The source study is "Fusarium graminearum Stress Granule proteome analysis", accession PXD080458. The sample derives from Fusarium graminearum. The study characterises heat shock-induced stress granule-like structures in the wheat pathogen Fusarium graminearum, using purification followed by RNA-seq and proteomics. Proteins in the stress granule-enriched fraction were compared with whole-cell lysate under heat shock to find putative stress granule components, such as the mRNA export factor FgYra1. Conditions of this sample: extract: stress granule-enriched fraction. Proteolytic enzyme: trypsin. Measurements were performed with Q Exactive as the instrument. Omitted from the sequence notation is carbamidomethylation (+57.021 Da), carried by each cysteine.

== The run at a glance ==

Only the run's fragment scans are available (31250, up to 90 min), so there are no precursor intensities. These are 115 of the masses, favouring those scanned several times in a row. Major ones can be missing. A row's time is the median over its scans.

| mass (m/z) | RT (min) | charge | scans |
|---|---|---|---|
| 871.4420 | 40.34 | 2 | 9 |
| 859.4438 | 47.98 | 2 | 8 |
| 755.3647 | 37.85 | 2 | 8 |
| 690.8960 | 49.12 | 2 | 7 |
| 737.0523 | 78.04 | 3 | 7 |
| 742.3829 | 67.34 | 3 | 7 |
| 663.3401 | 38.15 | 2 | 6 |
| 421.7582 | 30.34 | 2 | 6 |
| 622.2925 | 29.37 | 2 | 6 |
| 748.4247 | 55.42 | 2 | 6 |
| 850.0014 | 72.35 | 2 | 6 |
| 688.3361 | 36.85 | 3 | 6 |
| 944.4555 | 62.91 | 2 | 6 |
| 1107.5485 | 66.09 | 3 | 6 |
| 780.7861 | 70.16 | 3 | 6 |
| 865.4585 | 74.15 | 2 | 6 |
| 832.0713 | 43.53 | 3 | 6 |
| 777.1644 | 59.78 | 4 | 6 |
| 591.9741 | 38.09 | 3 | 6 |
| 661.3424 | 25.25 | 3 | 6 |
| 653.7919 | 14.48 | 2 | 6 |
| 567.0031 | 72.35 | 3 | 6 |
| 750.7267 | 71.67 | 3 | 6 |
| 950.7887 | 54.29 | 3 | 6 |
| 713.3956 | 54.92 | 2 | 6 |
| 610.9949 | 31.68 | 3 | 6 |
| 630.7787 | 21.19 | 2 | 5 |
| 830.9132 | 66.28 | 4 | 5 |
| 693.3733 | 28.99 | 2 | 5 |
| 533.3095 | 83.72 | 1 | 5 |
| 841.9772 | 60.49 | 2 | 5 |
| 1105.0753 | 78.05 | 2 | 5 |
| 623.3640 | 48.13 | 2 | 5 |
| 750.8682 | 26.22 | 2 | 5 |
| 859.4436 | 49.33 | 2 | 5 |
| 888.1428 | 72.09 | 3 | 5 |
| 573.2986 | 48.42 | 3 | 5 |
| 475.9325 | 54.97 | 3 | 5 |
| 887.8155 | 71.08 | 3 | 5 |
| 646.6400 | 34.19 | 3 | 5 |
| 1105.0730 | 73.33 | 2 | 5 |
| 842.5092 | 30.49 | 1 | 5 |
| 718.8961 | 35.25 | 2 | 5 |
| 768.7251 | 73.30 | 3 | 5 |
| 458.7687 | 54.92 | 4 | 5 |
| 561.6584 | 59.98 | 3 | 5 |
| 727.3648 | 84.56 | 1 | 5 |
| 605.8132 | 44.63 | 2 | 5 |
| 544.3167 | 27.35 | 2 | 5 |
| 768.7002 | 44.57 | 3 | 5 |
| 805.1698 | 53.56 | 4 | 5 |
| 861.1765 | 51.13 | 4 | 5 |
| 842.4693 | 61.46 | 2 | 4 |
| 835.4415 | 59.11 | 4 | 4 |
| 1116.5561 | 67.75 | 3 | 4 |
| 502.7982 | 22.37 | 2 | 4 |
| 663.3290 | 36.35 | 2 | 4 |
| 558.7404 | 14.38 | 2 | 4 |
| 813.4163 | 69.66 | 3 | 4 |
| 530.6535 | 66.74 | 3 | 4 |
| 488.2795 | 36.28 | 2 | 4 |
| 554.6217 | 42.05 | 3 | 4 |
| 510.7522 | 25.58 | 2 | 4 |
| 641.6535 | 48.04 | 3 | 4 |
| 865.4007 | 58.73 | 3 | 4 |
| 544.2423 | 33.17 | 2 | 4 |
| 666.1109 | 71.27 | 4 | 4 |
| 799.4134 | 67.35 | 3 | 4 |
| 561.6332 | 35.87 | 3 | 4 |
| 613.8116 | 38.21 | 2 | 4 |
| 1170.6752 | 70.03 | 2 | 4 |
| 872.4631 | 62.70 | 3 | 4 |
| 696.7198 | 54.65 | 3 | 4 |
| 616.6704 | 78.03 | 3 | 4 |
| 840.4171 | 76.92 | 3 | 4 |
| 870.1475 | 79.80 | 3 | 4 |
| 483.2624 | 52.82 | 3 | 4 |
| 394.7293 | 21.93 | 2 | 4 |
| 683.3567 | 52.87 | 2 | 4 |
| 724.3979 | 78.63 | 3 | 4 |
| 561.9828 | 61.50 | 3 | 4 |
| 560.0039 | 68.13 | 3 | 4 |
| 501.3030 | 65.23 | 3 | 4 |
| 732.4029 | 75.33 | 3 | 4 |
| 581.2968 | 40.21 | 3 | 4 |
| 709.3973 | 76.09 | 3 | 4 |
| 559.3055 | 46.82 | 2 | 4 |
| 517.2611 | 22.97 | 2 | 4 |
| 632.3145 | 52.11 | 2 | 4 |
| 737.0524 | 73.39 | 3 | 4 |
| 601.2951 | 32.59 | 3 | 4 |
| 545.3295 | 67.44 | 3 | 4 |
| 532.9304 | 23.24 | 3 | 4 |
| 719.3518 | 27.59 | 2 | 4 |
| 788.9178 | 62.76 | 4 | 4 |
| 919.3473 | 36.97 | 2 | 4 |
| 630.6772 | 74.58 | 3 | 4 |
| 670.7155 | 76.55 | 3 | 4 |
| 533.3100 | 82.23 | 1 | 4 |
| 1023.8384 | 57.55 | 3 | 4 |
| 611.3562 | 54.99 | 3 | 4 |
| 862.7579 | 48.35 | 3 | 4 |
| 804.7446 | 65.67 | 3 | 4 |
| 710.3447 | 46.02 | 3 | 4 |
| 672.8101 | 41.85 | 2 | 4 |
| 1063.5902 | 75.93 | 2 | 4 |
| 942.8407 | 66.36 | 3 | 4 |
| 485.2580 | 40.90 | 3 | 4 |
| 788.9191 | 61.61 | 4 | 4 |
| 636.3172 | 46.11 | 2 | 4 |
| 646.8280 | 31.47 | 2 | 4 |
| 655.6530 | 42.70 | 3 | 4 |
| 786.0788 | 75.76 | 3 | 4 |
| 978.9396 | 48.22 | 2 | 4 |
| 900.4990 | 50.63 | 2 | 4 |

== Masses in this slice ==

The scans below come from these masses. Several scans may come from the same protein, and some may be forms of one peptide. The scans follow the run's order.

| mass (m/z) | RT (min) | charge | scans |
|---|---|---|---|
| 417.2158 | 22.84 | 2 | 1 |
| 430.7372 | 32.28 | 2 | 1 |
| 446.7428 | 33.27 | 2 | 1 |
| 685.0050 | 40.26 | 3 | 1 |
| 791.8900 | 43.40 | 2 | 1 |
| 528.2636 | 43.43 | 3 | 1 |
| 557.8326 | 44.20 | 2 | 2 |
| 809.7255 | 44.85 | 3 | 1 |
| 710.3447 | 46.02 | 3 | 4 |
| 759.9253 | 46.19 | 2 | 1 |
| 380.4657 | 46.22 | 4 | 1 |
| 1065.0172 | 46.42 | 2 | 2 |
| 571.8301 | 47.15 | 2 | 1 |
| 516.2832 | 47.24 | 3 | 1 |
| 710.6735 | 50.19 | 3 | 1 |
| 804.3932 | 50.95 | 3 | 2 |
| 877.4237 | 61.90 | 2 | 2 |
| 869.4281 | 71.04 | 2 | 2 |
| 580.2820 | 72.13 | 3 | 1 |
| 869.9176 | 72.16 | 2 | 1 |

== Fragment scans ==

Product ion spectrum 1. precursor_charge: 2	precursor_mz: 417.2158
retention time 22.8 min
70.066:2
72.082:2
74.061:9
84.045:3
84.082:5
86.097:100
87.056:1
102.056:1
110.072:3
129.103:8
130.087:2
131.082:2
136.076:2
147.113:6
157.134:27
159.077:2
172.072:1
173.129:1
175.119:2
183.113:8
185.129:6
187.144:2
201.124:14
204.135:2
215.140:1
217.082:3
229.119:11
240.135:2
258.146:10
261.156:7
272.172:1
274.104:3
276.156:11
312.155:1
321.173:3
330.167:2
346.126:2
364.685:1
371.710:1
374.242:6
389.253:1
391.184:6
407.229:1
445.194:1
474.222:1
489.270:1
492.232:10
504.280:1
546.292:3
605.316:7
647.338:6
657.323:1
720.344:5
Candidate sequences:
1. LDITDEK (prob. 0.99)
Protein: UDP-glucose 4-epimerase (FUG_LOCUS18752, A0A4E9EA64, Gibberella zeae)
What each peak is: 147.11: y1 | 276.16: y2 | 391.18: y3 | 492.23: y4 | 605.32: y5 | 720.34: y6 | 229.12: b2 | 129.10: y1-H2O | 130.09: y1-NH3 | 258.15: y2-H2O | 474.22: y4-H2O | 201.12: a2 | 187.14: internal IT-CO | 215.14: internal IT | 217.08: internal TD | 312.16: internal DIT-H2O | 330.17: internal DIT | 346.13: internal TDE | 445.19: internal DITD | 74.06: immonium T | 84.05: immonium E-H2O | 84.08: immonium K-NH3 | 86.10: immonium L/I | 102.06: immonium E

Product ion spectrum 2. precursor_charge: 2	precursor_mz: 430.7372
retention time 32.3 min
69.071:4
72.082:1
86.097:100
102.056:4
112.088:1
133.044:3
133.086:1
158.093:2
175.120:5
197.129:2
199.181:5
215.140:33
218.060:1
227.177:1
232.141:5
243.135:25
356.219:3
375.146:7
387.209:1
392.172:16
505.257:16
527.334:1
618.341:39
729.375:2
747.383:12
Candidate sequences:
1. IELICGR (prob. 0.99)
Protein: UDP-glucose 4-epimerase (FUG_LOCUS18752, A0A4E9EA64, Gibberella zeae)
What each peak is: 175.12: y1 | 232.14: y2 | 392.17: y3 | 505.26: y4 | 618.34: y5 | 747.38: y6 | 243.14: b2 | 356.22: b3 | 158.09: y1-NH3 | 375.15: y3-NH3 | 729.38: y6-H2O | 215.14: a2 | 199.18: internal LI-CO | 218.06: internal CG | 227.18: internal LI | 387.21: internal LIC | 86.10: immonium L/I | 102.06: immonium E | 112.09: immonium R-NH3 | 133.04: immonium C(cam)

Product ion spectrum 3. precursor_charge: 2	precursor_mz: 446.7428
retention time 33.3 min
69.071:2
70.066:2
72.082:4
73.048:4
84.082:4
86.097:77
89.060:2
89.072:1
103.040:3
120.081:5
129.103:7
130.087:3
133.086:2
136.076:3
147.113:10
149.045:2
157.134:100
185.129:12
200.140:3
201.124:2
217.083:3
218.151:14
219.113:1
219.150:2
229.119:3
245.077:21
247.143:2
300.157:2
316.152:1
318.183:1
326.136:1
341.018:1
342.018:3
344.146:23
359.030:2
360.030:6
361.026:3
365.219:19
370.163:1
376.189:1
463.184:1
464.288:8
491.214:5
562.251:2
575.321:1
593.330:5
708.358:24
Candidate sequences:
1. AIDEVFAK (prob. 0.99)
Protein: UDP-glucose 4-epimerase (FUG_LOCUS18752, A0A4E9EA64, Gibberella zeae)
What each peak is: 147.11: y1 | 218.15: y2 | 365.22: y3 | 464.29: y4 | 593.33: y5 | 708.36: y6 | 185.13: b2 | 300.16: b3 | 129.10: y1-H2O | 130.09: y1-NH3 | 200.14: y2-H2O | 201.12: y2-NH3 | 575.32: y5-H2O | 157.13: a2 | 217.08: internal DE-CO | 219.11: internal FA | 219.15: internal VF-CO | 229.12: internal ID | 245.08: internal DE | 247.14: internal VF | 318.18: internal VFA | 326.14: internal DEV-H2O | 344.15: internal DEV | 376.19: internal EVF | 491.21: internal DEVF | 72.08: immonium V | 84.08: immonium K-NH3 | 86.10: immonium L/I | 120.08: immonium F

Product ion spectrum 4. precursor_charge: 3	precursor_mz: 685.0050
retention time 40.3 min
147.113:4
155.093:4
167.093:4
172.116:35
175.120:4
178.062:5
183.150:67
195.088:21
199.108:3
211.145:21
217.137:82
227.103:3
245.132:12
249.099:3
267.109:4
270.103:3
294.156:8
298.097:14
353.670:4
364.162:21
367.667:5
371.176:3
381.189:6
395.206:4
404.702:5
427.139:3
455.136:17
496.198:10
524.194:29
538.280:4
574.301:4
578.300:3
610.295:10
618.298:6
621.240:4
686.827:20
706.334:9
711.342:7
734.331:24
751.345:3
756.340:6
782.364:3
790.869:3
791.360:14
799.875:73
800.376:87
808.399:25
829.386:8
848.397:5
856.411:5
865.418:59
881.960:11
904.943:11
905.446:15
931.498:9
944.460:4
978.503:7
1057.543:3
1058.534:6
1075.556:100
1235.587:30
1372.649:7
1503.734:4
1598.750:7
Candidate sequences:
1. MIPIPEHCPIGPTNTYGR (prob. 0.99)
Protein: UDP-glucose 4-epimerase (FUG_LOCUS18752, A0A4E9EA64, Gibberella zeae)
What each peak is: 175.12: y1 | 395.21: y3 | 610.30: y5 | 711.34: y6 | 808.40: y7 | 404.70: y7 2+ | 865.42: y8 | 978.50: y9 | 1075.56: y10 | 538.28: y10 2+ | 1235.59: y11 | 618.30: y11 2+ | 1372.65: y12 | 686.83: y12 2+ | 751.35: y13 2+ | 1598.75: y14 | 799.88: y14 2+ | 856.41: y15 2+ | 904.94: y16 2+ | 245.13: b2 | 848.40: y8-NH3 | 1057.54: y10-H2O | 1058.53: y10-NH3 | 790.87: y14-H2O 2+ | 217.14: a2 | 183.15: internal IP-CO | 199.11: internal PT | 211.15: internal IP | 227.10: internal PE | 249.10: internal EH-H2O | 267.11: internal EH | 270.10: internal HC-CO | 298.10: internal HC | 364.16: internal PEH | 371.18: internal CPI | 427.14: internal EHC | 524.19: internal PEHC | 574.30: internal PIPEH | 734.33: internal PIPEHC | 800.38: y14 2+ isotope | 905.45: y16 2+ isotope

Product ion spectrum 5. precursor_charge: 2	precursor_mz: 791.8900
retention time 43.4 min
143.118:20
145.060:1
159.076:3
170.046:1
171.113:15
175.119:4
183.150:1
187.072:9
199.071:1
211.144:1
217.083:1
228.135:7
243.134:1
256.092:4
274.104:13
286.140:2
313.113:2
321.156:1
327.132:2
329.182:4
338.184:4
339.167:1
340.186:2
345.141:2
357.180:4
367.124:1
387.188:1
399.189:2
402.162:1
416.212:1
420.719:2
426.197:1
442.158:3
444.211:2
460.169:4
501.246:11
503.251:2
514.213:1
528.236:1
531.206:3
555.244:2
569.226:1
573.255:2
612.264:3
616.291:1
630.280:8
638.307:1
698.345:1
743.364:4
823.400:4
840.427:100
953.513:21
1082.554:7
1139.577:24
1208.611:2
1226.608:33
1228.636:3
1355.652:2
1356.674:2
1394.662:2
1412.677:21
Candidate sequences:
1. AVGESGEIPLEYYR (prob. 0.99)
Protein: UDP-glucose 4-epimerase (FUG_LOCUS18752, A0A4E9EA64, Gibberella zeae)
What each peak is: 175.12: y1 | 338.18: y2 | 501.25: y3 | 840.43: y6 | 1139.58: y9 | 1226.61: y10 | 1355.65: y11 | 1412.68: y12 | 171.11: b2 | 228.14: b3 | 357.18: b4 | 444.21: b5 | 630.28: b7 | 743.36: b8 | 321.16: y2-NH3 | 823.40: y6-NH3 | 1208.61: y10-H2O | 1394.66: y12-H2O | 339.17: b4-H2O | 426.20: b5-H2O | 612.26: b7-H2O | 143.12: a2 | 329.18: a4 | 145.06: internal SG | 159.08: internal GE-CO | 183.15: internal IP-CO | 187.07: internal GE | 199.07: internal ES-H2O | 211.14: internal IP | 217.08: internal ES | 243.13: internal EI | 256.09: internal GES-H2O | 274.10: internal GES | 286.14: internal VGE | 327.13: internal YY | 340.19: internal EIP | 387.19: internal SGEI | 503.25: internal PLEY

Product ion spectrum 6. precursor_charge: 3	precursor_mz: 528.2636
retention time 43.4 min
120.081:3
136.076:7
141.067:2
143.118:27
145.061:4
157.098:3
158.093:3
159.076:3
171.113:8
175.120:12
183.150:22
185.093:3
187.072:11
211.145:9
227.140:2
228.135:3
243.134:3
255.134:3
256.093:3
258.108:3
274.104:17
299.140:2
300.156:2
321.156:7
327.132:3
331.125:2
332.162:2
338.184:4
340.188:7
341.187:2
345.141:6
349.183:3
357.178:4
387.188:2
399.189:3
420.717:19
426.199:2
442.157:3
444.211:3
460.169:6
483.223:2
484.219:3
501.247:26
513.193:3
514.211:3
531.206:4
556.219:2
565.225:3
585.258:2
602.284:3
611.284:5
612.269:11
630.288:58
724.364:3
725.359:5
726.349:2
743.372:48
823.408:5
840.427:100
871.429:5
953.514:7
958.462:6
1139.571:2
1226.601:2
The same neutral mass as scan 5, in a different charge state and at about the same time. Recurring here: that scan's b4, b5, y1, y2, y3, y6, y9 and y10.
Candidate sequences:
1. AVGESGEIPLEYYR (prob. 0.99)
Protein: UDP-glucose 4-epimerase (FUG_LOCUS18752, A0A4E9EA64, Gibberella zeae)
What each peak is: 175.12: y1 | 338.18: y2 | 501.25: y3 | 630.29: y4 | 743.37: y5 | 840.43: y6 | 420.72: y6 2+ | 953.51: y7 | 1139.57: y9 | 1226.60: y10 | 171.11: b2 | 228.14: b3 | 357.18: b4 | 444.21: b5 | 158.09: y1-NH3 | 321.16: y2-NH3 | 484.22: y3-NH3 | 726.35: y5-NH3 | 823.41: y6-NH3 | 426.20: b5-H2O | 483.22: b6-H2O | 612.27: b7-H2O | 143.12: a2 | 145.06: internal SG | 157.10: internal VG | 159.08: internal GE-CO | 183.15: internal IP-CO | 187.07: internal GE | 211.15: internal IP | 243.13: internal EI | 256.09: internal GES-H2O | 274.10: internal GES | 299.14: internal YY-CO | 300.16: internal GEI | 327.13: internal YY | 331.13: internal GESG | 340.19: internal EIP | 387.19: internal SGEI | 136.08: immonium Y

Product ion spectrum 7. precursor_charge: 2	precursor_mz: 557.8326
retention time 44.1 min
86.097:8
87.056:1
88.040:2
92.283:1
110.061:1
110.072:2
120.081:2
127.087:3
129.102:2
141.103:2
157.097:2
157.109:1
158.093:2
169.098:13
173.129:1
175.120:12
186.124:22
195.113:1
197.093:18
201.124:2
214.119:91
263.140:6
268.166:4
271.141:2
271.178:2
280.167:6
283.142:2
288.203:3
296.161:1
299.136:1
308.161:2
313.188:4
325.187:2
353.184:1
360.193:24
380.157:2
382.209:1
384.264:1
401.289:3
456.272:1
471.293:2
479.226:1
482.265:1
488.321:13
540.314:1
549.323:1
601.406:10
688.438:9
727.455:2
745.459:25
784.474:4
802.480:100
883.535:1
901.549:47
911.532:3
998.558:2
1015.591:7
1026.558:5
Candidate sequences:
1. VNVGGSISLLR (prob. 0.99)
Protein: UDP-glucose 4-epimerase (FUG_LOCUS18752, A0A4E9EA64, Gibberella zeae)
What each peak is: 175.12: y1 | 288.20: y2 | 401.29: y3 | 488.32: y4 | 601.41: y5 | 688.44: y6 | 745.46: y7 | 802.48: y8 | 901.55: y9 | 1015.59: y10 | 214.12: b2 | 313.19: b3 | 157.11: y1-H2O | 158.09: y1-NH3 | 271.18: y2-NH3 | 384.26: y3-NH3 | 471.29: y4-NH3 | 727.46: y7-H2O | 784.47: y8-H2O | 883.54: y9-H2O | 998.56: y10-NH3 | 197.09: b2-NH3 | 296.16: b3-NH3 | 353.18: b4-NH3 | 186.12: a2 | 549.32: parent-NH3 2+ | 129.10: internal VG-CO | 157.10: internal VG | 173.13: internal SI-CO | 201.12: internal SI | 271.14: internal NVG | 86.10: immonium L/I | 87.06: immonium N

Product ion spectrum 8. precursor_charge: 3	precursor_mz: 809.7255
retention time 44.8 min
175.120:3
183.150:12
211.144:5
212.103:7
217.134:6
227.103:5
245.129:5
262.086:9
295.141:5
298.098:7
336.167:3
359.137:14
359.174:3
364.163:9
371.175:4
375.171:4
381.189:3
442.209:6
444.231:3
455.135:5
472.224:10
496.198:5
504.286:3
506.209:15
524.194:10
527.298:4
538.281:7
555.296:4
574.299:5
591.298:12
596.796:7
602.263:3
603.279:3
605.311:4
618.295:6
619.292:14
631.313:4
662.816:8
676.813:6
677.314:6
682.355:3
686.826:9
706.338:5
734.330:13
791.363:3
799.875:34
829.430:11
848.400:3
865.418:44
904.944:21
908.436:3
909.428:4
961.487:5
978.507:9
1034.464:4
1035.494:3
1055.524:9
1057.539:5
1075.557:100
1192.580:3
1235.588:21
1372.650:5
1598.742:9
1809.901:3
Compared with scan 4, this peptide measures about 374.16 Da heavier. Recurring here: that scan's y10 2+, y11, y11 2+, y12, y12 2+, y14, y14 2+ and y16 2+. Moved by the same mass: scan 4's b2 to 619.29 (b5 here).
Candidate sequences:
1. FPNM(ox)IPIPEHCPIGPTNTYGR (prob. 0.98)
Protein: UDP-glucose 4-epimerase (FUG_LOCUS18752, A0A4E9EA64, Gibberella zeae)
What each peak is: 175.12: y1 | 865.42: y8 | 978.51: y9 | 1075.56: y10 | 538.28: y10 2+ | 1235.59: y11 | 618.30: y11 2+ | 1372.65: y12 | 686.83: y12 2+ | 1598.74: y14 | 799.88: y14 2+ | 904.94: y16 2+ | 961.49: y17 2+ | 245.13: b2 | 359.17: b3 | 506.21: b4 | 619.29: b5 | 829.43: b7 | 1055.52: b9 | 1192.58: b10 | 596.80: b10 2+ | 676.81: b11 2+ | 791.36: y7-NH3 | 848.40: y8-NH3 | 1057.54: y10-H2O | 442.21: b4-CH4SO | 555.30: b5-CH4SO | 602.26: b5-NH3 | 217.13: a2 | 591.30: a5 | 183.15: internal IP-CO | 211.14: internal IP | 212.10: internal PN | 227.10: internal PE | 262.09: internal NM(ox) | 298.10: internal HC | 359.14: internal PNM(ox) | 364.16: internal PEH | 371.18: internal CPI | 375.17: internal NM(ox)I | 472.22: internal PNM(ox)I | 524.19: internal PEHC | 574.30: internal PIPEH | 734.33: internal PIPEHC | 677.31: b11 2+ isotope

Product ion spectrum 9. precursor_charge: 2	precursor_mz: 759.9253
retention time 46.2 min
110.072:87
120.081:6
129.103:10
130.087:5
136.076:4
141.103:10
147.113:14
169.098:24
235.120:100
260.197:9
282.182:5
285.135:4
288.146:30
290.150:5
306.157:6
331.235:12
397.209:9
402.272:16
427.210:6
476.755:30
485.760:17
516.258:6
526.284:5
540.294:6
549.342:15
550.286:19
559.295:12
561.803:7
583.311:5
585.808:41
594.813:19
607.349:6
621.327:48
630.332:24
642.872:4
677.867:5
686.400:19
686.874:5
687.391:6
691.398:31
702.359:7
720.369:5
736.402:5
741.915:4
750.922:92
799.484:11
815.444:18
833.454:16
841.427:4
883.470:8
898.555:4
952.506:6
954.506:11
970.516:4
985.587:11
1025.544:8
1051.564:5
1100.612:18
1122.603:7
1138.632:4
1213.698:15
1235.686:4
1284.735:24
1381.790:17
Candidate sequences:
1. HPAIDSVIHFAALK (prob. 0.99)
Protein: UDP-glucose 4-epimerase (FUG_LOCUS18752, A0A4E9EA64, Gibberella zeae)
What each peak is: 147.11: y1 | 260.20: y2 | 331.24: y3 | 402.27: y4 | 549.34: y5 | 686.40: y6 | 799.48: y7 | 898.56: y8 | 985.59: y9 | 1100.61: y10 | 1213.70: y11 | 607.35: y11 2+ | 1284.74: y12 | 642.87: y12 2+ | 1381.79: y13 | 691.40: y13 2+ | 235.12: b2 | 306.16: b3 | 720.37: b7 | 833.45: b8 | 970.52: b9 | 485.76: b9 2+ | 559.30: b10 2+ | 594.81: b11 2+ | 630.33: b12 2+ | 686.87: b13 2+ | 129.10: y1-H2O | 130.09: y1-NH3 | 288.15: b3-H2O | 516.26: b5-H2O | 702.36: b7-H2O | 815.44: b8-H2O | 952.51: b9-H2O | 476.76: b9-H2O 2+ | 550.29: b10-H2O 2+ | 585.81: b11-H2O 2+ | 621.33: b12-H2O 2+ | 677.87: b13-H2O 2+ | 750.92: parent-H2O 2+ | 141.10: internal PA-CO | 169.10: internal PA | 282.18: internal PAI | 285.14: internal HF | 290.15: internal FAA | 397.21: internal PAID | 427.21: internal HFAA | 583.31: internal PAIDSV | 110.07: immonium H | 120.08: immonium F

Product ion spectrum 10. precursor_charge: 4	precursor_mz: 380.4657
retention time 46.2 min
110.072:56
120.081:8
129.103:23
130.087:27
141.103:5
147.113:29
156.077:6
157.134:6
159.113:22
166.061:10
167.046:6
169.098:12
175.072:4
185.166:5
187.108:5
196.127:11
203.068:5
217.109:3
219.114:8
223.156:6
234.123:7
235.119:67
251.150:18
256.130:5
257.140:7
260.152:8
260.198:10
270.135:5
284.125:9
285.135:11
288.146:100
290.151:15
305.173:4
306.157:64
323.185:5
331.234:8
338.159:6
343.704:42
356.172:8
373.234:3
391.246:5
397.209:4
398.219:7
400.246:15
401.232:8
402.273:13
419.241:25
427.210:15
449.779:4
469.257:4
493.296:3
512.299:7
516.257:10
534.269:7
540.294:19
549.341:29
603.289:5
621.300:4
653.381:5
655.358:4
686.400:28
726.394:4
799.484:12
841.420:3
Same neutral mass as scan 9, at another charge and at about the same time. Shared peaks include that scan's b3, y1, y2, y3, y4, y5, y6 and y7.
Candidate sequences:
1. HPAIDSVIHFAALK (prob. 0.99)
Protein: UDP-glucose 4-epimerase (FUG_LOCUS18752, A0A4E9EA64, Gibberella zeae)
What each peak is: 147.11: y1 | 260.20: y2 | 331.23: y3 | 402.27: y4 | 549.34: y5 | 686.40: y6 | 343.70: y6 2+ | 799.48: y7 | 400.25: y7 2+ | 449.78: y8 2+ | 493.30: y9 2+ | 235.12: b2 | 306.16: b3 | 419.24: b4 | 534.27: b5 | 621.30: b6 | 129.10: y1-H2O | 130.09: y1-NH3 | 217.11: b2-H2O | 288.15: b3-H2O | 401.23: b4-H2O | 516.26: b5-H2O | 603.29: b6-H2O | 391.25: a4 | 141.10: internal PA-CO | 159.11: internal SV-CO | 169.10: internal PA | 175.07: internal DS-CO | 187.11: internal SV | 203.07: internal DS | 219.11: internal FA | 223.16: internal IH-CO | 251.15: internal IH | 257.14: internal HF-CO | 285.14: internal HF | 290.15: internal FAA | 356.17: internal HFA | 397.21: internal PAID | 398.22: internal IHF | 427.21: internal HFAA | 469.26: internal IHFA | 110.07: immonium H | 120.08: immonium F

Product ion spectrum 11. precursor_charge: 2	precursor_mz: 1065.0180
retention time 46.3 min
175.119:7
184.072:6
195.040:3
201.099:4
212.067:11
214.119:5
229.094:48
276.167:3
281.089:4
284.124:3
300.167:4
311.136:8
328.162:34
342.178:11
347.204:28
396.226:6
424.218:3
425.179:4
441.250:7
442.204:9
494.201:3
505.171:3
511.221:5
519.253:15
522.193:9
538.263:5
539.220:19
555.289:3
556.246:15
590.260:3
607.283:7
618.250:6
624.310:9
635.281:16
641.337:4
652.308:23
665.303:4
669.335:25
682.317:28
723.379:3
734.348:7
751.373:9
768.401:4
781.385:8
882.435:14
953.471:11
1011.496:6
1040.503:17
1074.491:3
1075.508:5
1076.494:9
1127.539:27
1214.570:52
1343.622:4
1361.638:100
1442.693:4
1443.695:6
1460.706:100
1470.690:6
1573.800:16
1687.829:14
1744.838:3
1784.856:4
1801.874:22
Candidate sequences:
1. NNVNNIVFSSSATVYGDATR (prob. 0.99)
Protein: UDP-glucose 4-epimerase (FUG_LOCUS18752, A0A4E9EA64, Gibberella zeae)
What each peak is: 175.12: y1 | 276.17: y2 | 347.20: y3 | 519.25: y5 | 682.32: y6 | 781.39: y7 | 882.44: y8 | 953.47: y9 | 1040.50: y10 | 1127.54: y11 | 1214.57: y12 | 1361.64: y13 | 1460.71: y14 | 1573.80: y15 | 1687.83: y16 | 1801.87: y17 | 229.09: b2 | 328.16: b3 | 442.20: b4 | 556.25: b5 | 669.34: b6 | 768.40: b7 | 1343.62: y13-H2O | 1442.69: y14-H2O | 1784.86: y17-NH3 | 212.07: b2-NH3 | 311.14: b3-NH3 | 425.18: b4-NH3 | 539.22: b5-NH3 | 652.31: b6-NH3 | 751.37: b7-NH3 | 201.10: a2 | 300.17: a3 | 641.34: a6 | 214.12: internal NV | 342.18: internal NNI | 441.25: internal VNNI | 1443.70: y14-H2O isotope

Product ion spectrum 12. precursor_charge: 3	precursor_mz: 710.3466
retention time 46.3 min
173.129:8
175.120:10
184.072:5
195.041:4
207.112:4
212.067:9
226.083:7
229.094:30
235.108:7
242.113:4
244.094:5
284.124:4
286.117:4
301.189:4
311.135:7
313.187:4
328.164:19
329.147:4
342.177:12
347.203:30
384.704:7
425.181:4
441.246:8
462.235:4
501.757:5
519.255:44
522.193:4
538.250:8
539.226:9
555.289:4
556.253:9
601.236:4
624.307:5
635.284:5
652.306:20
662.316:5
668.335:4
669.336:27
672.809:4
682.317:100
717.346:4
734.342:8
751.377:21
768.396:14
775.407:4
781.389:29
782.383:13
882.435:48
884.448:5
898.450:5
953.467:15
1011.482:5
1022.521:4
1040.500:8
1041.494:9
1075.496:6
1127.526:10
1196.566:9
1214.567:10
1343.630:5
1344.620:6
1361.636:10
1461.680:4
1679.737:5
Same neutral mass as scan 11, at another charge and at about the same time. Shared peaks include scan 11's y6, y7, y8, y9, y10, y11, y12 and y13.
Candidate sequences:
1. NNVNNIVFSSSATVYGDATR (prob. 0.99)
Protein: UDP-glucose 4-epimerase (FUG_LOCUS18752, A0A4E9EA64, Gibberella zeae)
What each peak is: 175.12: y1 | 347.20: y3 | 462.24: y4 | 519.26: y5 | 682.32: y6 | 781.39: y7 | 882.44: y8 | 953.47: y9 | 1040.50: y10 | 1127.53: y11 | 1214.57: y12 | 1361.64: y13 | 229.09: b2 | 328.16: b3 | 556.25: b5 | 669.34: b6 | 768.40: b7 | 1196.57: y12-H2O | 1343.63: y13-H2O | 1344.62: y13-NH3 | 672.81: y13-NH3 2+ | 212.07: b2-NH3 | 311.14: b3-NH3 | 425.18: b4-NH3 | 539.23: b5-NH3 | 652.31: b6-NH3 | 751.38: b7-NH3 | 898.45: b8-NH3 | 207.11: internal FS-CO | 235.11: internal FS | 244.09: internal GDA | 342.18: internal NNI | 441.25: internal VNNI

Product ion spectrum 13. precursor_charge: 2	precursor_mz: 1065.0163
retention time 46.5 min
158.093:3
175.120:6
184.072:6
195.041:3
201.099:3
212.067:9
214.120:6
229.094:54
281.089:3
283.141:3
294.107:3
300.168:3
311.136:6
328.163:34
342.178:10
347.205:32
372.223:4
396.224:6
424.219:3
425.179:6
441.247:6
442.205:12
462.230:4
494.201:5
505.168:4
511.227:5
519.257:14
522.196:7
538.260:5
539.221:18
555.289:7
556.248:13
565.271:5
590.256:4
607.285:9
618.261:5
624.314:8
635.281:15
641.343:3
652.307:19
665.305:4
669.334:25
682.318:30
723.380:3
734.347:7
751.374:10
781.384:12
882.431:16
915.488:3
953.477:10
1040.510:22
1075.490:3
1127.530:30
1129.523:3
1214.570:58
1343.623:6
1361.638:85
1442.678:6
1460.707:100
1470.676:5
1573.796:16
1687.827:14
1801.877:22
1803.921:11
Same neutral mass as scan 12, in a different charge state and at about the same time. Recurring here: that scan's y6, y7, y8, y9, y10, y11, y12 and y13.
Candidate sequences:
1. NNVNNIVFSSSATVYGDATR (prob. 0.99)
Protein: UDP-glucose 4-epimerase (FUG_LOCUS18752, A0A4E9EA64, Gibberella zeae)
What each peak is: 175.12: y1 | 347.21: y3 | 462.23: y4 | 519.26: y5 | 682.32: y6 | 781.38: y7 | 882.43: y8 | 953.48: y9 | 1040.51: y10 | 1127.53: y11 | 1214.57: y12 | 1361.64: y13 | 1460.71: y14 | 1573.80: y15 | 1687.83: y16 | 1801.88: y17 | 229.09: b2 | 328.16: b3 | 442.21: b4 | 556.25: b5 | 669.33: b6 | 158.09: y1-NH3 | 1343.62: y13-H2O | 1442.68: y14-H2O | 212.07: b2-NH3 | 311.14: b3-NH3 | 425.18: b4-NH3 | 539.22: b5-NH3 | 652.31: b6-NH3 | 751.37: b7-NH3 | 201.10: a2 | 300.17: a3 | 641.34: a6 | 214.12: internal NV | 342.18: internal NNI | 441.25: internal VNNI

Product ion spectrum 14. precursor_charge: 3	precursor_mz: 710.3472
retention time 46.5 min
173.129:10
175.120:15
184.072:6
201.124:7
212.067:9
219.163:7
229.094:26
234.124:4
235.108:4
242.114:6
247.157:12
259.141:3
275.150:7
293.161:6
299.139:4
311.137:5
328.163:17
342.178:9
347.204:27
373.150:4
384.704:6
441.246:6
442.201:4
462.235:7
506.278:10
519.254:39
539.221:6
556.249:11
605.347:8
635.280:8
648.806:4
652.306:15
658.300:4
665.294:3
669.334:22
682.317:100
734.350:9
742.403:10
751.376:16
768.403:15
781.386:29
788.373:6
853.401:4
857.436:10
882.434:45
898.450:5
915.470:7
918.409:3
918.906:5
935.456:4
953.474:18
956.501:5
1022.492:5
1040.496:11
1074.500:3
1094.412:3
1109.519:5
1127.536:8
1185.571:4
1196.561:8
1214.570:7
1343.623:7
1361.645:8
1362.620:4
The same neutral mass as scan 11, in a different charge state and at about the same time. Recurring here: scan 11's y6, y7, y8, y9, y10, y11, y12 and y13.
Candidate sequences:
1. NNVNNIVFSSSATVYGDATR (prob. 0.99)
Protein: UDP-glucose 4-epimerase (FUG_LOCUS18752, A0A4E9EA64, Gibberella zeae)
What each peak is: 175.12: y1 | 347.20: y3 | 462.24: y4 | 519.25: y5 | 682.32: y6 | 781.39: y7 | 882.43: y8 | 953.47: y9 | 1040.50: y10 | 1127.54: y11 | 1214.57: y12 | 1361.65: y13 | 229.09: b2 | 328.16: b3 | 442.20: b4 | 556.25: b5 | 669.33: b6 | 768.40: b7 | 915.47: b8 | 259.14: y2-NH3 | 665.29: y6-NH3 | 935.46: y9-H2O | 1022.49: y10-H2O | 1109.52: y11-H2O | 1196.56: y12-H2O | 1343.62: y13-H2O | 212.07: b2-NH3 | 311.14: b3-NH3 | 539.22: b5-NH3 | 652.31: b6-NH3 | 751.38: b7-NH3 | 898.45: b8-NH3 | 173.13: internal TV-CO | 201.12: internal TV | 235.11: internal FS | 342.18: internal NNI | 441.25: internal VNNI

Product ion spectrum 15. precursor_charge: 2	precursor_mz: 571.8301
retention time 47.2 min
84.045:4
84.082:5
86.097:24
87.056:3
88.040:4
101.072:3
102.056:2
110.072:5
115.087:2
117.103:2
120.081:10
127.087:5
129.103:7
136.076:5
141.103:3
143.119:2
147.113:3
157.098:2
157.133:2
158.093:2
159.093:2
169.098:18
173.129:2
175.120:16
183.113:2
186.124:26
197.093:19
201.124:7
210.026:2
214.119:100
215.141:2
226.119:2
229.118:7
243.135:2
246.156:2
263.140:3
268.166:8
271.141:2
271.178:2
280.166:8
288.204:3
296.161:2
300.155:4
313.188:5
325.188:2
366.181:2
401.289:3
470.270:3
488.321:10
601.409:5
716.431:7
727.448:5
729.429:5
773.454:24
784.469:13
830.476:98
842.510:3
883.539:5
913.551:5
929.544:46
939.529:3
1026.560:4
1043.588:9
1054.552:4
Relative to scan 7, the neutral mass is about 28.00 Da heavier. Shared peaks include scan 7's b2, b3, y1, y2, y3, y4 and y5. Moved by the same mass: that scan's y6 to 716.43, y7 to 773.45, y8 to 830.48, y9 to 929.54, y10 to 1043.59.
Candidate sequences:
1. VNVGGS(fo)ISLLR (prob. 0.90)
Protein: UDP-glucose 4-epimerase (FUG_LOCUS18752, A0A4E9EA64, Gibberella zeae)
What each peak is: 175.12: y1 | 288.20: y2 | 401.29: y3 | 488.32: y4 | 601.41: y5 | 716.43: y6 | 773.45: y7 | 830.48: y8 | 929.54: y9 | 1043.59: y10 | 214.12: b2 | 313.19: b3 | 158.09: y1-NH3 | 271.18: y2-NH3 | 1026.56: y10-NH3 | 197.09: b2-NH3 | 296.16: b3-NH3 | 186.12: a2 | 129.10: internal VG-CO | 157.10: internal VG | 173.13: internal IS-CO | 183.11: internal IS-H2O | 201.12: internal IS | 229.12: internal S(fo)I | 271.14: internal NVG | 86.10: immonium L/I | 87.06: immonium N

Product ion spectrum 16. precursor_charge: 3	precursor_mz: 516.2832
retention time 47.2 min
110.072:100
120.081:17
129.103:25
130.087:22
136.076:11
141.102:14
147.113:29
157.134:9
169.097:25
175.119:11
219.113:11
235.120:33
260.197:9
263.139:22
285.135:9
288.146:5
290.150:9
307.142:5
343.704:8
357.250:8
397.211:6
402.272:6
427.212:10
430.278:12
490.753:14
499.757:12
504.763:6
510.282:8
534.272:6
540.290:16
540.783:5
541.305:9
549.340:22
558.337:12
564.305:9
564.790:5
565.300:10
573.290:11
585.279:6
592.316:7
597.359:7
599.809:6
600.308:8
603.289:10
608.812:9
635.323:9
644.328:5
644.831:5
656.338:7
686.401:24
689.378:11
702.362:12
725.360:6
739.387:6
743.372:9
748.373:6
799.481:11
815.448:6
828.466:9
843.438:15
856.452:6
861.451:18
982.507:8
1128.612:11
Relative to scan 9, this peptide measures about 27.99 Da heavier. Recurring here: that scan's b2, y1, y2, y4, y5, y6 and y7. Moved by the same mass, divided by the ion's charge: that scan's b7 to 748.37, b8 to 861.45, b9 2+ to 499.76, b10 2+ to 573.29, b11 2+ to 608.81.
Candidate sequences:
1. HPAIDS(fo)VIHFAALK (prob. 0.65)
Protein: UDP-glucose 4-epimerase (FUG_LOCUS18752, A0A4E9EA64, Gibberella zeae), if the peptide is right
What each peak is: 147.11: y1 | 260.20: y2 | 402.27: y4 | 549.34: y5 | 686.40: y6 | 343.70: y6 2+ | 799.48: y7 | 1128.61: y10 | 235.12: b2 | 534.27: b5 | 748.37: b7 | 861.45: b8 | 499.76: b9 2+ | 573.29: b10 2+ | 608.81: b11 2+ | 644.33: b12 2+ | 129.10: y1-H2O | 130.09: y1-NH3 | 288.15: b3-H2O | 843.44: b8-H2O | 490.75: b9-H2O 2+ | 599.81: b11-H2O 2+ | 635.32: b12-H2O 2+ | 510.28: parent-H2O 3+ | 141.10: internal PA-CO | 169.10: internal PA | 219.11: internal FA | 285.14: internal HF | 290.15: internal FAA | 397.21: internal PAID | 427.21: internal HFAA | 110.07: immonium H | 120.08: immonium F | 600.31: b11-H2O 2+ isotope | 644.83: b12 2+ isotope

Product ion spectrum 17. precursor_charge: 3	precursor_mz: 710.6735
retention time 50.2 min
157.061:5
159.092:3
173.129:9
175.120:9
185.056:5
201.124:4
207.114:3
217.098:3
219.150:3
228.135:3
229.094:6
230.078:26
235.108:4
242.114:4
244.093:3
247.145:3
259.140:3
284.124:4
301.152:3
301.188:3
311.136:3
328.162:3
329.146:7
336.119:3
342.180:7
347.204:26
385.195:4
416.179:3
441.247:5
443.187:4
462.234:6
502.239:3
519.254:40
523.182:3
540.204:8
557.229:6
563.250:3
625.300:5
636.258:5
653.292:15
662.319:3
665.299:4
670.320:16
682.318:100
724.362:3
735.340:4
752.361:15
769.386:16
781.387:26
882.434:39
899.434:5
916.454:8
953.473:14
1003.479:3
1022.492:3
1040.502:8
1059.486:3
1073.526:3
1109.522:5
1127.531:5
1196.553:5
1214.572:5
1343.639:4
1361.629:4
Relative to scan 11, this peptide measures about 0.98 Da heavier. Recurring here: scan 11's y6, y7, y8, y9, y10, y11, y12 and y13. Moved by the same mass: scan 11's b2 to 230.08, b3 to 329.15, b4 to 443.19, b5 to 557.23, b6 to 670.32.
Candidate sequences:
1. NN(deam)VNNIVFSSSATVYGDATR (prob. 0.70)
2. N(deam)NVNNIVFSSSATVYGDATR (prob. 0.15)
3. NNVN(deam)NIVFSSSATVYGDATR (prob. 0.10)
Protein: UDP-glucose 4-epimerase (FUG_LOCUS18752, A0A4E9EA64, Gibberella zeae)
What each peak is for the leading candidate: 175.12: y1 | 347.20: y3 | 462.23: y4 | 519.25: y5 | 682.32: y6 | 781.39: y7 | 882.43: y8 | 953.47: y9 | 1040.50: y10 | 1127.53: y11 | 1214.57: y12 | 1361.63: y13 | 230.08: b2 | 329.15: b3 | 443.19: b4 | 557.23: b5 | 670.32: b6 | 769.39: b7 | 916.45: b8 | 1003.48: b9 | 259.14: y2-NH3 | 1022.49: y10-H2O | 1109.52: y11-H2O | 1196.55: y12-H2O | 1343.64: y13-H2O | 311.14: b3-H2O | 540.20: b5-NH3 | 653.29: b6-NH3 | 752.36: b7-NH3 | 899.43: b8-NH3 | 301.15: a3 | 173.13: internal TV-CO | 201.12: internal TV | 207.11: internal FS-CO | 217.10: internal FS-H2O | 219.15: internal VF-CO | 228.14: internal NI | 229.09: internal NN | 235.11: internal FS | 244.09: internal GDA | 247.15: internal VF | 328.16: internal VNN | 336.12: internal YGD | 342.18: internal NNI | 441.25: internal VNNI

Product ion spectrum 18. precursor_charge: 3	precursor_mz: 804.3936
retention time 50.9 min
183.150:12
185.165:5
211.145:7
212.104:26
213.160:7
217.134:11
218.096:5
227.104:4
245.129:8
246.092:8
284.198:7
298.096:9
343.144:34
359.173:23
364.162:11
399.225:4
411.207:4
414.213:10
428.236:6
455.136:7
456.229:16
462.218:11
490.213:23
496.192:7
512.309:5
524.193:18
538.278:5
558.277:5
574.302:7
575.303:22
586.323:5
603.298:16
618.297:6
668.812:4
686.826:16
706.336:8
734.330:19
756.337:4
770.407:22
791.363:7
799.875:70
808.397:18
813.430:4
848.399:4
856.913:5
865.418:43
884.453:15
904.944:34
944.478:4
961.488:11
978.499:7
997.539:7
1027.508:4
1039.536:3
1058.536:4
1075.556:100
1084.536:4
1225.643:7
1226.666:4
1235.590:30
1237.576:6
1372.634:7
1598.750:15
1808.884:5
Compared with scan 8, this peptide measures about 16.00 Da lighter. The peaks in common include scan 8's y11, y11 2+, y12, y12 2+, y14, y14 2+, y16 2+ and y17 2+. Moved by the same mass, divided by the ion's charge: that scan's b4 to 490.21, b5 to 603.30, b7 to 813.43, b9 to 1039.54, b11 2+ to 668.81.
Candidate sequences:
1. FPNMIPIPEHCPIGPTNTYGR (prob. 0.99)
Protein: UDP-glucose 4-epimerase (FUG_LOCUS18752, A0A4E9EA64, Gibberella zeae)
What each peak is: 808.40: y7 | 865.42: y8 | 978.50: y9 | 1075.56: y10 | 538.28: y10 2+ | 1235.59: y11 | 618.30: y11 2+ | 1372.63: y12 | 686.83: y12 2+ | 1598.75: y14 | 799.88: y14 2+ | 1808.88: y16 | 904.94: y16 2+ | 961.49: y17 2+ | 245.13: b2 | 359.17: b3 | 490.21: b4 | 603.30: b5 | 813.43: b7 | 1039.54: b9 | 668.81: b11 2+ | 791.36: y7-NH3 | 848.40: y8-NH3 | 1058.54: y10-NH3 | 217.13: a2 | 462.22: a4 | 575.30: a5 | 183.15: internal IP-CO | 211.15: internal IP | 212.10: internal PN | 218.10: internal NM-CO | 227.10: internal PE | 246.09: internal NM | 298.10: internal HC | 343.14: internal PNM | 364.16: internal PEH | 456.23: internal PNMI | 524.19: internal PEHC | 574.30: internal PIPEH | 734.33: internal PIPEHC

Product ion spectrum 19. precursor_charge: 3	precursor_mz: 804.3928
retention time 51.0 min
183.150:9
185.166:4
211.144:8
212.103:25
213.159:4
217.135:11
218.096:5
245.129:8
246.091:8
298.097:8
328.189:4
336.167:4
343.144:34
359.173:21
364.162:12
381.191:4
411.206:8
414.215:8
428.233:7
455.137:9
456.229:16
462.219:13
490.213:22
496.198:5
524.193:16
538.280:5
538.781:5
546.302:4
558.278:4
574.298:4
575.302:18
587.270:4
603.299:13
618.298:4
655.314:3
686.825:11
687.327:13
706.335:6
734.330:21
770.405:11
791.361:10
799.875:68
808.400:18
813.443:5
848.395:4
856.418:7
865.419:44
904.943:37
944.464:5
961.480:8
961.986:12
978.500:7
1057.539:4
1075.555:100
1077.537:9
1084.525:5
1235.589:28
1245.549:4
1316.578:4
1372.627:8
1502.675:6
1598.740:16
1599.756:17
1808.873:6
Same precursor as scan 18 and at about the same time. The peaks in common include that scan's y11, y11 2+, y12 2+, y14, y14 2+, y16, y16 2+ and y17 2+.
Candidate sequences:
1. FPNMIPIPEHCPIGPTNTYGR (prob. 0.99)
Protein: UDP-glucose 4-epimerase (FUG_LOCUS18752, A0A4E9EA64, Gibberella zeae)
What each peak is: 808.40: y7 | 865.42: y8 | 978.50: y9 | 1075.56: y10 | 538.28: y10 2+ | 1235.59: y11 | 618.30: y11 2+ | 686.83: y12 2+ | 1598.74: y14 | 799.88: y14 2+ | 856.42: y15 2+ | 1808.87: y16 | 904.94: y16 2+ | 961.48: y17 2+ | 245.13: b2 | 359.17: b3 | 490.21: b4 | 603.30: b5 | 813.44: b7 | 791.36: y7-NH3 | 848.40: y8-NH3 | 1057.54: y10-H2O | 217.14: a2 | 462.22: a4 | 575.30: a5 | 183.15: internal IP-CO | 211.14: internal IP | 212.10: internal PN | 218.10: internal NM-CO | 246.09: internal NM | 298.10: internal HC | 343.14: internal PNM | 364.16: internal PEH | 456.23: internal PNMI | 524.19: internal PEHC | 574.30: internal PIPEH | 734.33: internal PIPEHC | 538.78: y10 2+ isotope | 687.33: y12 2+ isotope | 961.99: y17 2+ isotope | 1599.76: y14 isotope

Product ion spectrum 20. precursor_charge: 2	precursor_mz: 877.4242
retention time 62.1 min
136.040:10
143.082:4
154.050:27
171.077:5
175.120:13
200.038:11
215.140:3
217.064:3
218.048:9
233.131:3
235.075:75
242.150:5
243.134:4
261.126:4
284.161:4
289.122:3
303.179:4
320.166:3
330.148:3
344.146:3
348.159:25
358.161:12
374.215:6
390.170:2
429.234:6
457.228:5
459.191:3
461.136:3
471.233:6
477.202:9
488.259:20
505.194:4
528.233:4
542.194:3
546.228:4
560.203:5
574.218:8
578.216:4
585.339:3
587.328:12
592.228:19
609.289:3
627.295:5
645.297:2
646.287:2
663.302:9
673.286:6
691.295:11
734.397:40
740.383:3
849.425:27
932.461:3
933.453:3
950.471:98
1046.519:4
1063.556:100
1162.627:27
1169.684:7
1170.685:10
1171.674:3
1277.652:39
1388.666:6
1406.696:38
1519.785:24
Candidate sequences:
1. SM(ox)IEDVITDFVNAQR (prob. 0.99)
Protein: UDP-glucose 4-epimerase (FUG_LOCUS18752, A0A4E9EA64, Gibberella zeae)
What each peak is: 175.12: y1 | 303.18: y2 | 374.22: y3 | 488.26: y4 | 587.33: y5 | 734.40: y6 | 849.43: y7 | 950.47: y8 | 1063.56: y9 | 1162.63: y10 | 1277.65: y11 | 1406.70: y12 | 1519.79: y13 | 235.08: b2 | 348.16: b3 | 477.20: b4 | 592.23: b5 | 691.30: b6 | 471.23: y4-NH3 | 932.46: y8-H2O | 933.45: y8-NH3 | 171.08: b2-CH4SO | 217.06: b2-H2O | 284.16: b3-CH4SO | 330.15: b3-H2O | 459.19: b4-H2O | 528.23: b5-CH4SO | 574.22: b5-H2O | 673.29: b6-H2O | 740.38: b7-CH4SO | 320.17: a3 | 663.30: a6 | 215.14: internal IT | 233.13: internal M(ox)I-CO | 243.13: internal IE | 261.13: internal M(ox)I | 344.15: internal EDV | 358.16: internal IED | 390.17: internal M(ox)IE | 429.23: internal DVIT | 457.23: internal IEDV | 505.19: internal M(ox)IED

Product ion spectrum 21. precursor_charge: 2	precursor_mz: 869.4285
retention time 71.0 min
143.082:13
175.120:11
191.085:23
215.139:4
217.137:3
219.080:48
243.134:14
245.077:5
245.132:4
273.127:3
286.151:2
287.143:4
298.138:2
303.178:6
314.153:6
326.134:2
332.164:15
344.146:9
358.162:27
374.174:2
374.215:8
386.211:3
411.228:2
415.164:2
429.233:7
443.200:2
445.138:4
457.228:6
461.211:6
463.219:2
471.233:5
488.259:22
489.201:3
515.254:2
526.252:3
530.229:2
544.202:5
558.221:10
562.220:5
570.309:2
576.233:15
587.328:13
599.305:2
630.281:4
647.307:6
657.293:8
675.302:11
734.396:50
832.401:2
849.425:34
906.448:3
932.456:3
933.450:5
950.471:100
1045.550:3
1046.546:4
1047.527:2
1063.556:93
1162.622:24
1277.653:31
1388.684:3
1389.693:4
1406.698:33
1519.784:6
Compared with scan 20, the neutral mass is about 15.99 Da lighter. Recurring here: that scan's y6, y7, y8, y9, y10, y11, y12 and y13. Shifted by that mass: that scan's b2 to 219.08, b3 to 332.16, b4 to 461.21, b5 to 576.23, b6 to 675.30.
Candidate sequences:
1. SMIEDVITDFVNAQR (prob. 0.99)
Protein: UDP-glucose 4-epimerase (FUG_LOCUS18752, A0A4E9EA64, Gibberella zeae)
What each peak is: 175.12: y1 | 303.18: y2 | 374.22: y3 | 488.26: y4 | 587.33: y5 | 734.40: y6 | 849.43: y7 | 950.47: y8 | 1063.56: y9 | 1162.62: y10 | 1277.65: y11 | 1406.70: y12 | 1519.78: y13 | 219.08: b2 | 332.16: b3 | 461.21: b4 | 576.23: b5 | 675.30: b6 | 286.15: y2-NH3 | 471.23: y4-NH3 | 832.40: y7-NH3 | 932.46: y8-H2O | 933.45: y8-NH3 | 1045.55: y9-H2O | 1388.68: y12-H2O | 314.15: b3-H2O | 443.20: b4-H2O | 558.22: b5-H2O | 657.29: b6-H2O | 191.09: a2 | 647.31: a6 | 215.14: internal IT | 217.14: internal MI-CO | 243.13: internal IE | 245.08: internal ED | 245.13: internal MI | 326.13: internal EDV-H2O | 344.15: internal EDV | 358.16: internal IED | 374.17: internal MIE | 429.23: internal DVIT | 457.23: internal IEDV | 463.22: internal TDFV | 489.20: internal MIED | 1389.69: y12-H2O isotope

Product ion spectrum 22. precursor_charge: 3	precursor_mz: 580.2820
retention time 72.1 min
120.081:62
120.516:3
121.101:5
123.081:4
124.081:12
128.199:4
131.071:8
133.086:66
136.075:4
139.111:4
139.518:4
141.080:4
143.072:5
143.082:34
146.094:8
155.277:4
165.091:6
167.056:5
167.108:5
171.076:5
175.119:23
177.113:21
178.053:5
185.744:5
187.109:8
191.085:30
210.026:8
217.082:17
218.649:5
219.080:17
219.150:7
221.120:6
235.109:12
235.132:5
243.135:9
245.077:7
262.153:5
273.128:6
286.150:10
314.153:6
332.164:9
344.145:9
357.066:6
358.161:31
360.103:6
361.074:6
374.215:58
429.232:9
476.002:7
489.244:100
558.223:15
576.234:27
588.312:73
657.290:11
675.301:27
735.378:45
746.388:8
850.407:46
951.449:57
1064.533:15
Against scan 21, the neutral mass is about 0.98 Da heavier. The peaks in common include scan 21's b2, b3, b5, b6, y1 and y3. Shifted by that mass: that scan's y4 to 489.24, y5 to 588.31, y6 to 735.38, y7 to 850.41, y8 to 951.45.
Candidate sequences:
1. SMIEDVITDFVN(deam)AQR (prob. 0.99)
Protein: UDP-glucose 4-epimerase (FUG_LOCUS18752, A0A4E9EA64, Gibberella zeae)
What each peak is: 175.12: y1 | 374.22: y3 | 489.24: y4 | 588.31: y5 | 735.38: y6 | 850.41: y7 | 951.45: y8 | 1064.53: y9 | 219.08: b2 | 332.16: b3 | 576.23: b5 | 675.30: b6 | 286.15: y2-NH3 | 314.15: b3-H2O | 558.22: b5-H2O | 657.29: b6-H2O | 191.09: a2 | 217.08: internal TD | 243.14: internal IE | 245.08: internal ED | 344.15: internal EDV | 358.16: internal IED | 429.23: internal DVIT | 120.08: immonium F

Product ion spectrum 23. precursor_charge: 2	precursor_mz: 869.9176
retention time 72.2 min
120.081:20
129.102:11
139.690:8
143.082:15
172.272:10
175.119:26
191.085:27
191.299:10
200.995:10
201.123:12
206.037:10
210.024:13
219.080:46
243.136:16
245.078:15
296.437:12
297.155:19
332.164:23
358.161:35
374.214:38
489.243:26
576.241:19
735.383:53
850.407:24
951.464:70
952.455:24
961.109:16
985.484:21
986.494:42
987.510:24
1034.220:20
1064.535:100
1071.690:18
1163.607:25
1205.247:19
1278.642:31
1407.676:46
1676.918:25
The same neutral mass as scan 22, in a different charge state and at about the same time. Recurring here: scan 22's b5, y1, y3, y4, y6, y7, y8 and y9.
Candidate sequences:
1. SMIEDVITDFVN(deam)AQR (prob. 0.99)
Protein: UDP-glucose 4-epimerase (FUG_LOCUS18752, A0A4E9EA64, Gibberella zeae)
What each peak is: 175.12: y1 | 374.21: y3 | 489.24: y4 | 735.38: y6 | 850.41: y7 | 951.46: y8 | 1064.54: y9 | 1163.61: y10 | 1278.64: y11 | 1407.68: y12 | 219.08: b2 | 332.16: b3 | 576.24: b5 | 191.09: a2 | 243.14: internal IE | 245.08: internal ED | 358.16: internal IED | 120.08: immonium F

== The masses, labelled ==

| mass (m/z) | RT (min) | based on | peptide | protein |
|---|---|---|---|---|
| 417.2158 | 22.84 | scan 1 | LDITDEK | UDP-glucose 4-epimerase (A0A4E9EA64) |
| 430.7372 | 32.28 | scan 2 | IELICGR | UDP-glucose 4-epimerase (A0A4E9EA64) |
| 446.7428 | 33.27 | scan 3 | AIDEVFAK | UDP-glucose 4-epimerase (A0A4E9EA64) |
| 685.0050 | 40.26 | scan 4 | MIPIPEHCPIGPTNTYGR | UDP-glucose 4-epimerase (A0A4E9EA64) |
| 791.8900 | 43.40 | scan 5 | AVGESGEIPLEYYR | UDP-glucose 4-epimerase (A0A4E9EA64) |
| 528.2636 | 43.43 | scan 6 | AVGESGEIPLEYYR | UDP-glucose 4-epimerase (A0A4E9EA64) |
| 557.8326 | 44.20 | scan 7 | VNVGGSISLLR | UDP-glucose 4-epimerase (A0A4E9EA64) |
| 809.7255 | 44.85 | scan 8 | FPNM(ox)IPIPEHCPIGPTNTYGR | UDP-glucose 4-epimerase (A0A4E9EA64) |
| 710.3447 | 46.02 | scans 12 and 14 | NNVNNIVFSSSATVYGDATR | UDP-glucose 4-epimerase (A0A4E9EA64) |
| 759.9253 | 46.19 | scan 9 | HPAIDSVIHFAALK | UDP-glucose 4-epimerase (A0A4E9EA64) |
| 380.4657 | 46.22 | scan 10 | HPAIDSVIHFAALK | UDP-glucose 4-epimerase (A0A4E9EA64) |
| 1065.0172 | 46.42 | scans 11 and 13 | NNVNNIVFSSSATVYGDATR | UDP-glucose 4-epimerase (A0A4E9EA64) |
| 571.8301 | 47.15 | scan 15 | VNVGGS(fo)ISLLR | UDP-glucose 4-epimerase (A0A4E9EA64) |
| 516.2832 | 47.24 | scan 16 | HPAIDS(fo)VIHFAALK (uncertain) | UDP-glucose 4-epimerase (A0A4E9EA64), if the peptide is right |
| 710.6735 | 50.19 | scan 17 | NN(deam)VNNIVFSSSATVYGDATR (site uncertain) | UDP-glucose 4-epimerase (A0A4E9EA64) |
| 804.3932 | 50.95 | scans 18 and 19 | FPNMIPIPEHCPIGPTNTYGR | UDP-glucose 4-epimerase (A0A4E9EA64) |
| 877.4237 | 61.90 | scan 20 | SM(ox)IEDVITDFVNAQR | UDP-glucose 4-epimerase (A0A4E9EA64) |
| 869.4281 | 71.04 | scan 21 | SMIEDVITDFVNAQR | UDP-glucose 4-epimerase (A0A4E9EA64) |
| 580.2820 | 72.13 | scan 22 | SMIEDVITDFVN(deam)AQR | UDP-glucose 4-epimerase (A0A4E9EA64) |
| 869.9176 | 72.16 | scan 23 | SMIEDVITDFVN(deam)AQR | UDP-glucose 4-epimerase (A0A4E9EA64) |

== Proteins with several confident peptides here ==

- Scans 1, 2, 3, 4, 5, 6, 7, 8, 9, 10, 11, 12, 13, 14, 15, 17, 18, 19, 20, 21, 22 and 23: 10 peptides of UDP-glucose 4-epimerase (FUG_LOCUS18752, A0A4E9EA64, Gibberella zeae). These scans cover residues 47-53, 60-88, 94-118, 123-163 and 166-180 of its 377 residues. Scan 16 may belong here too.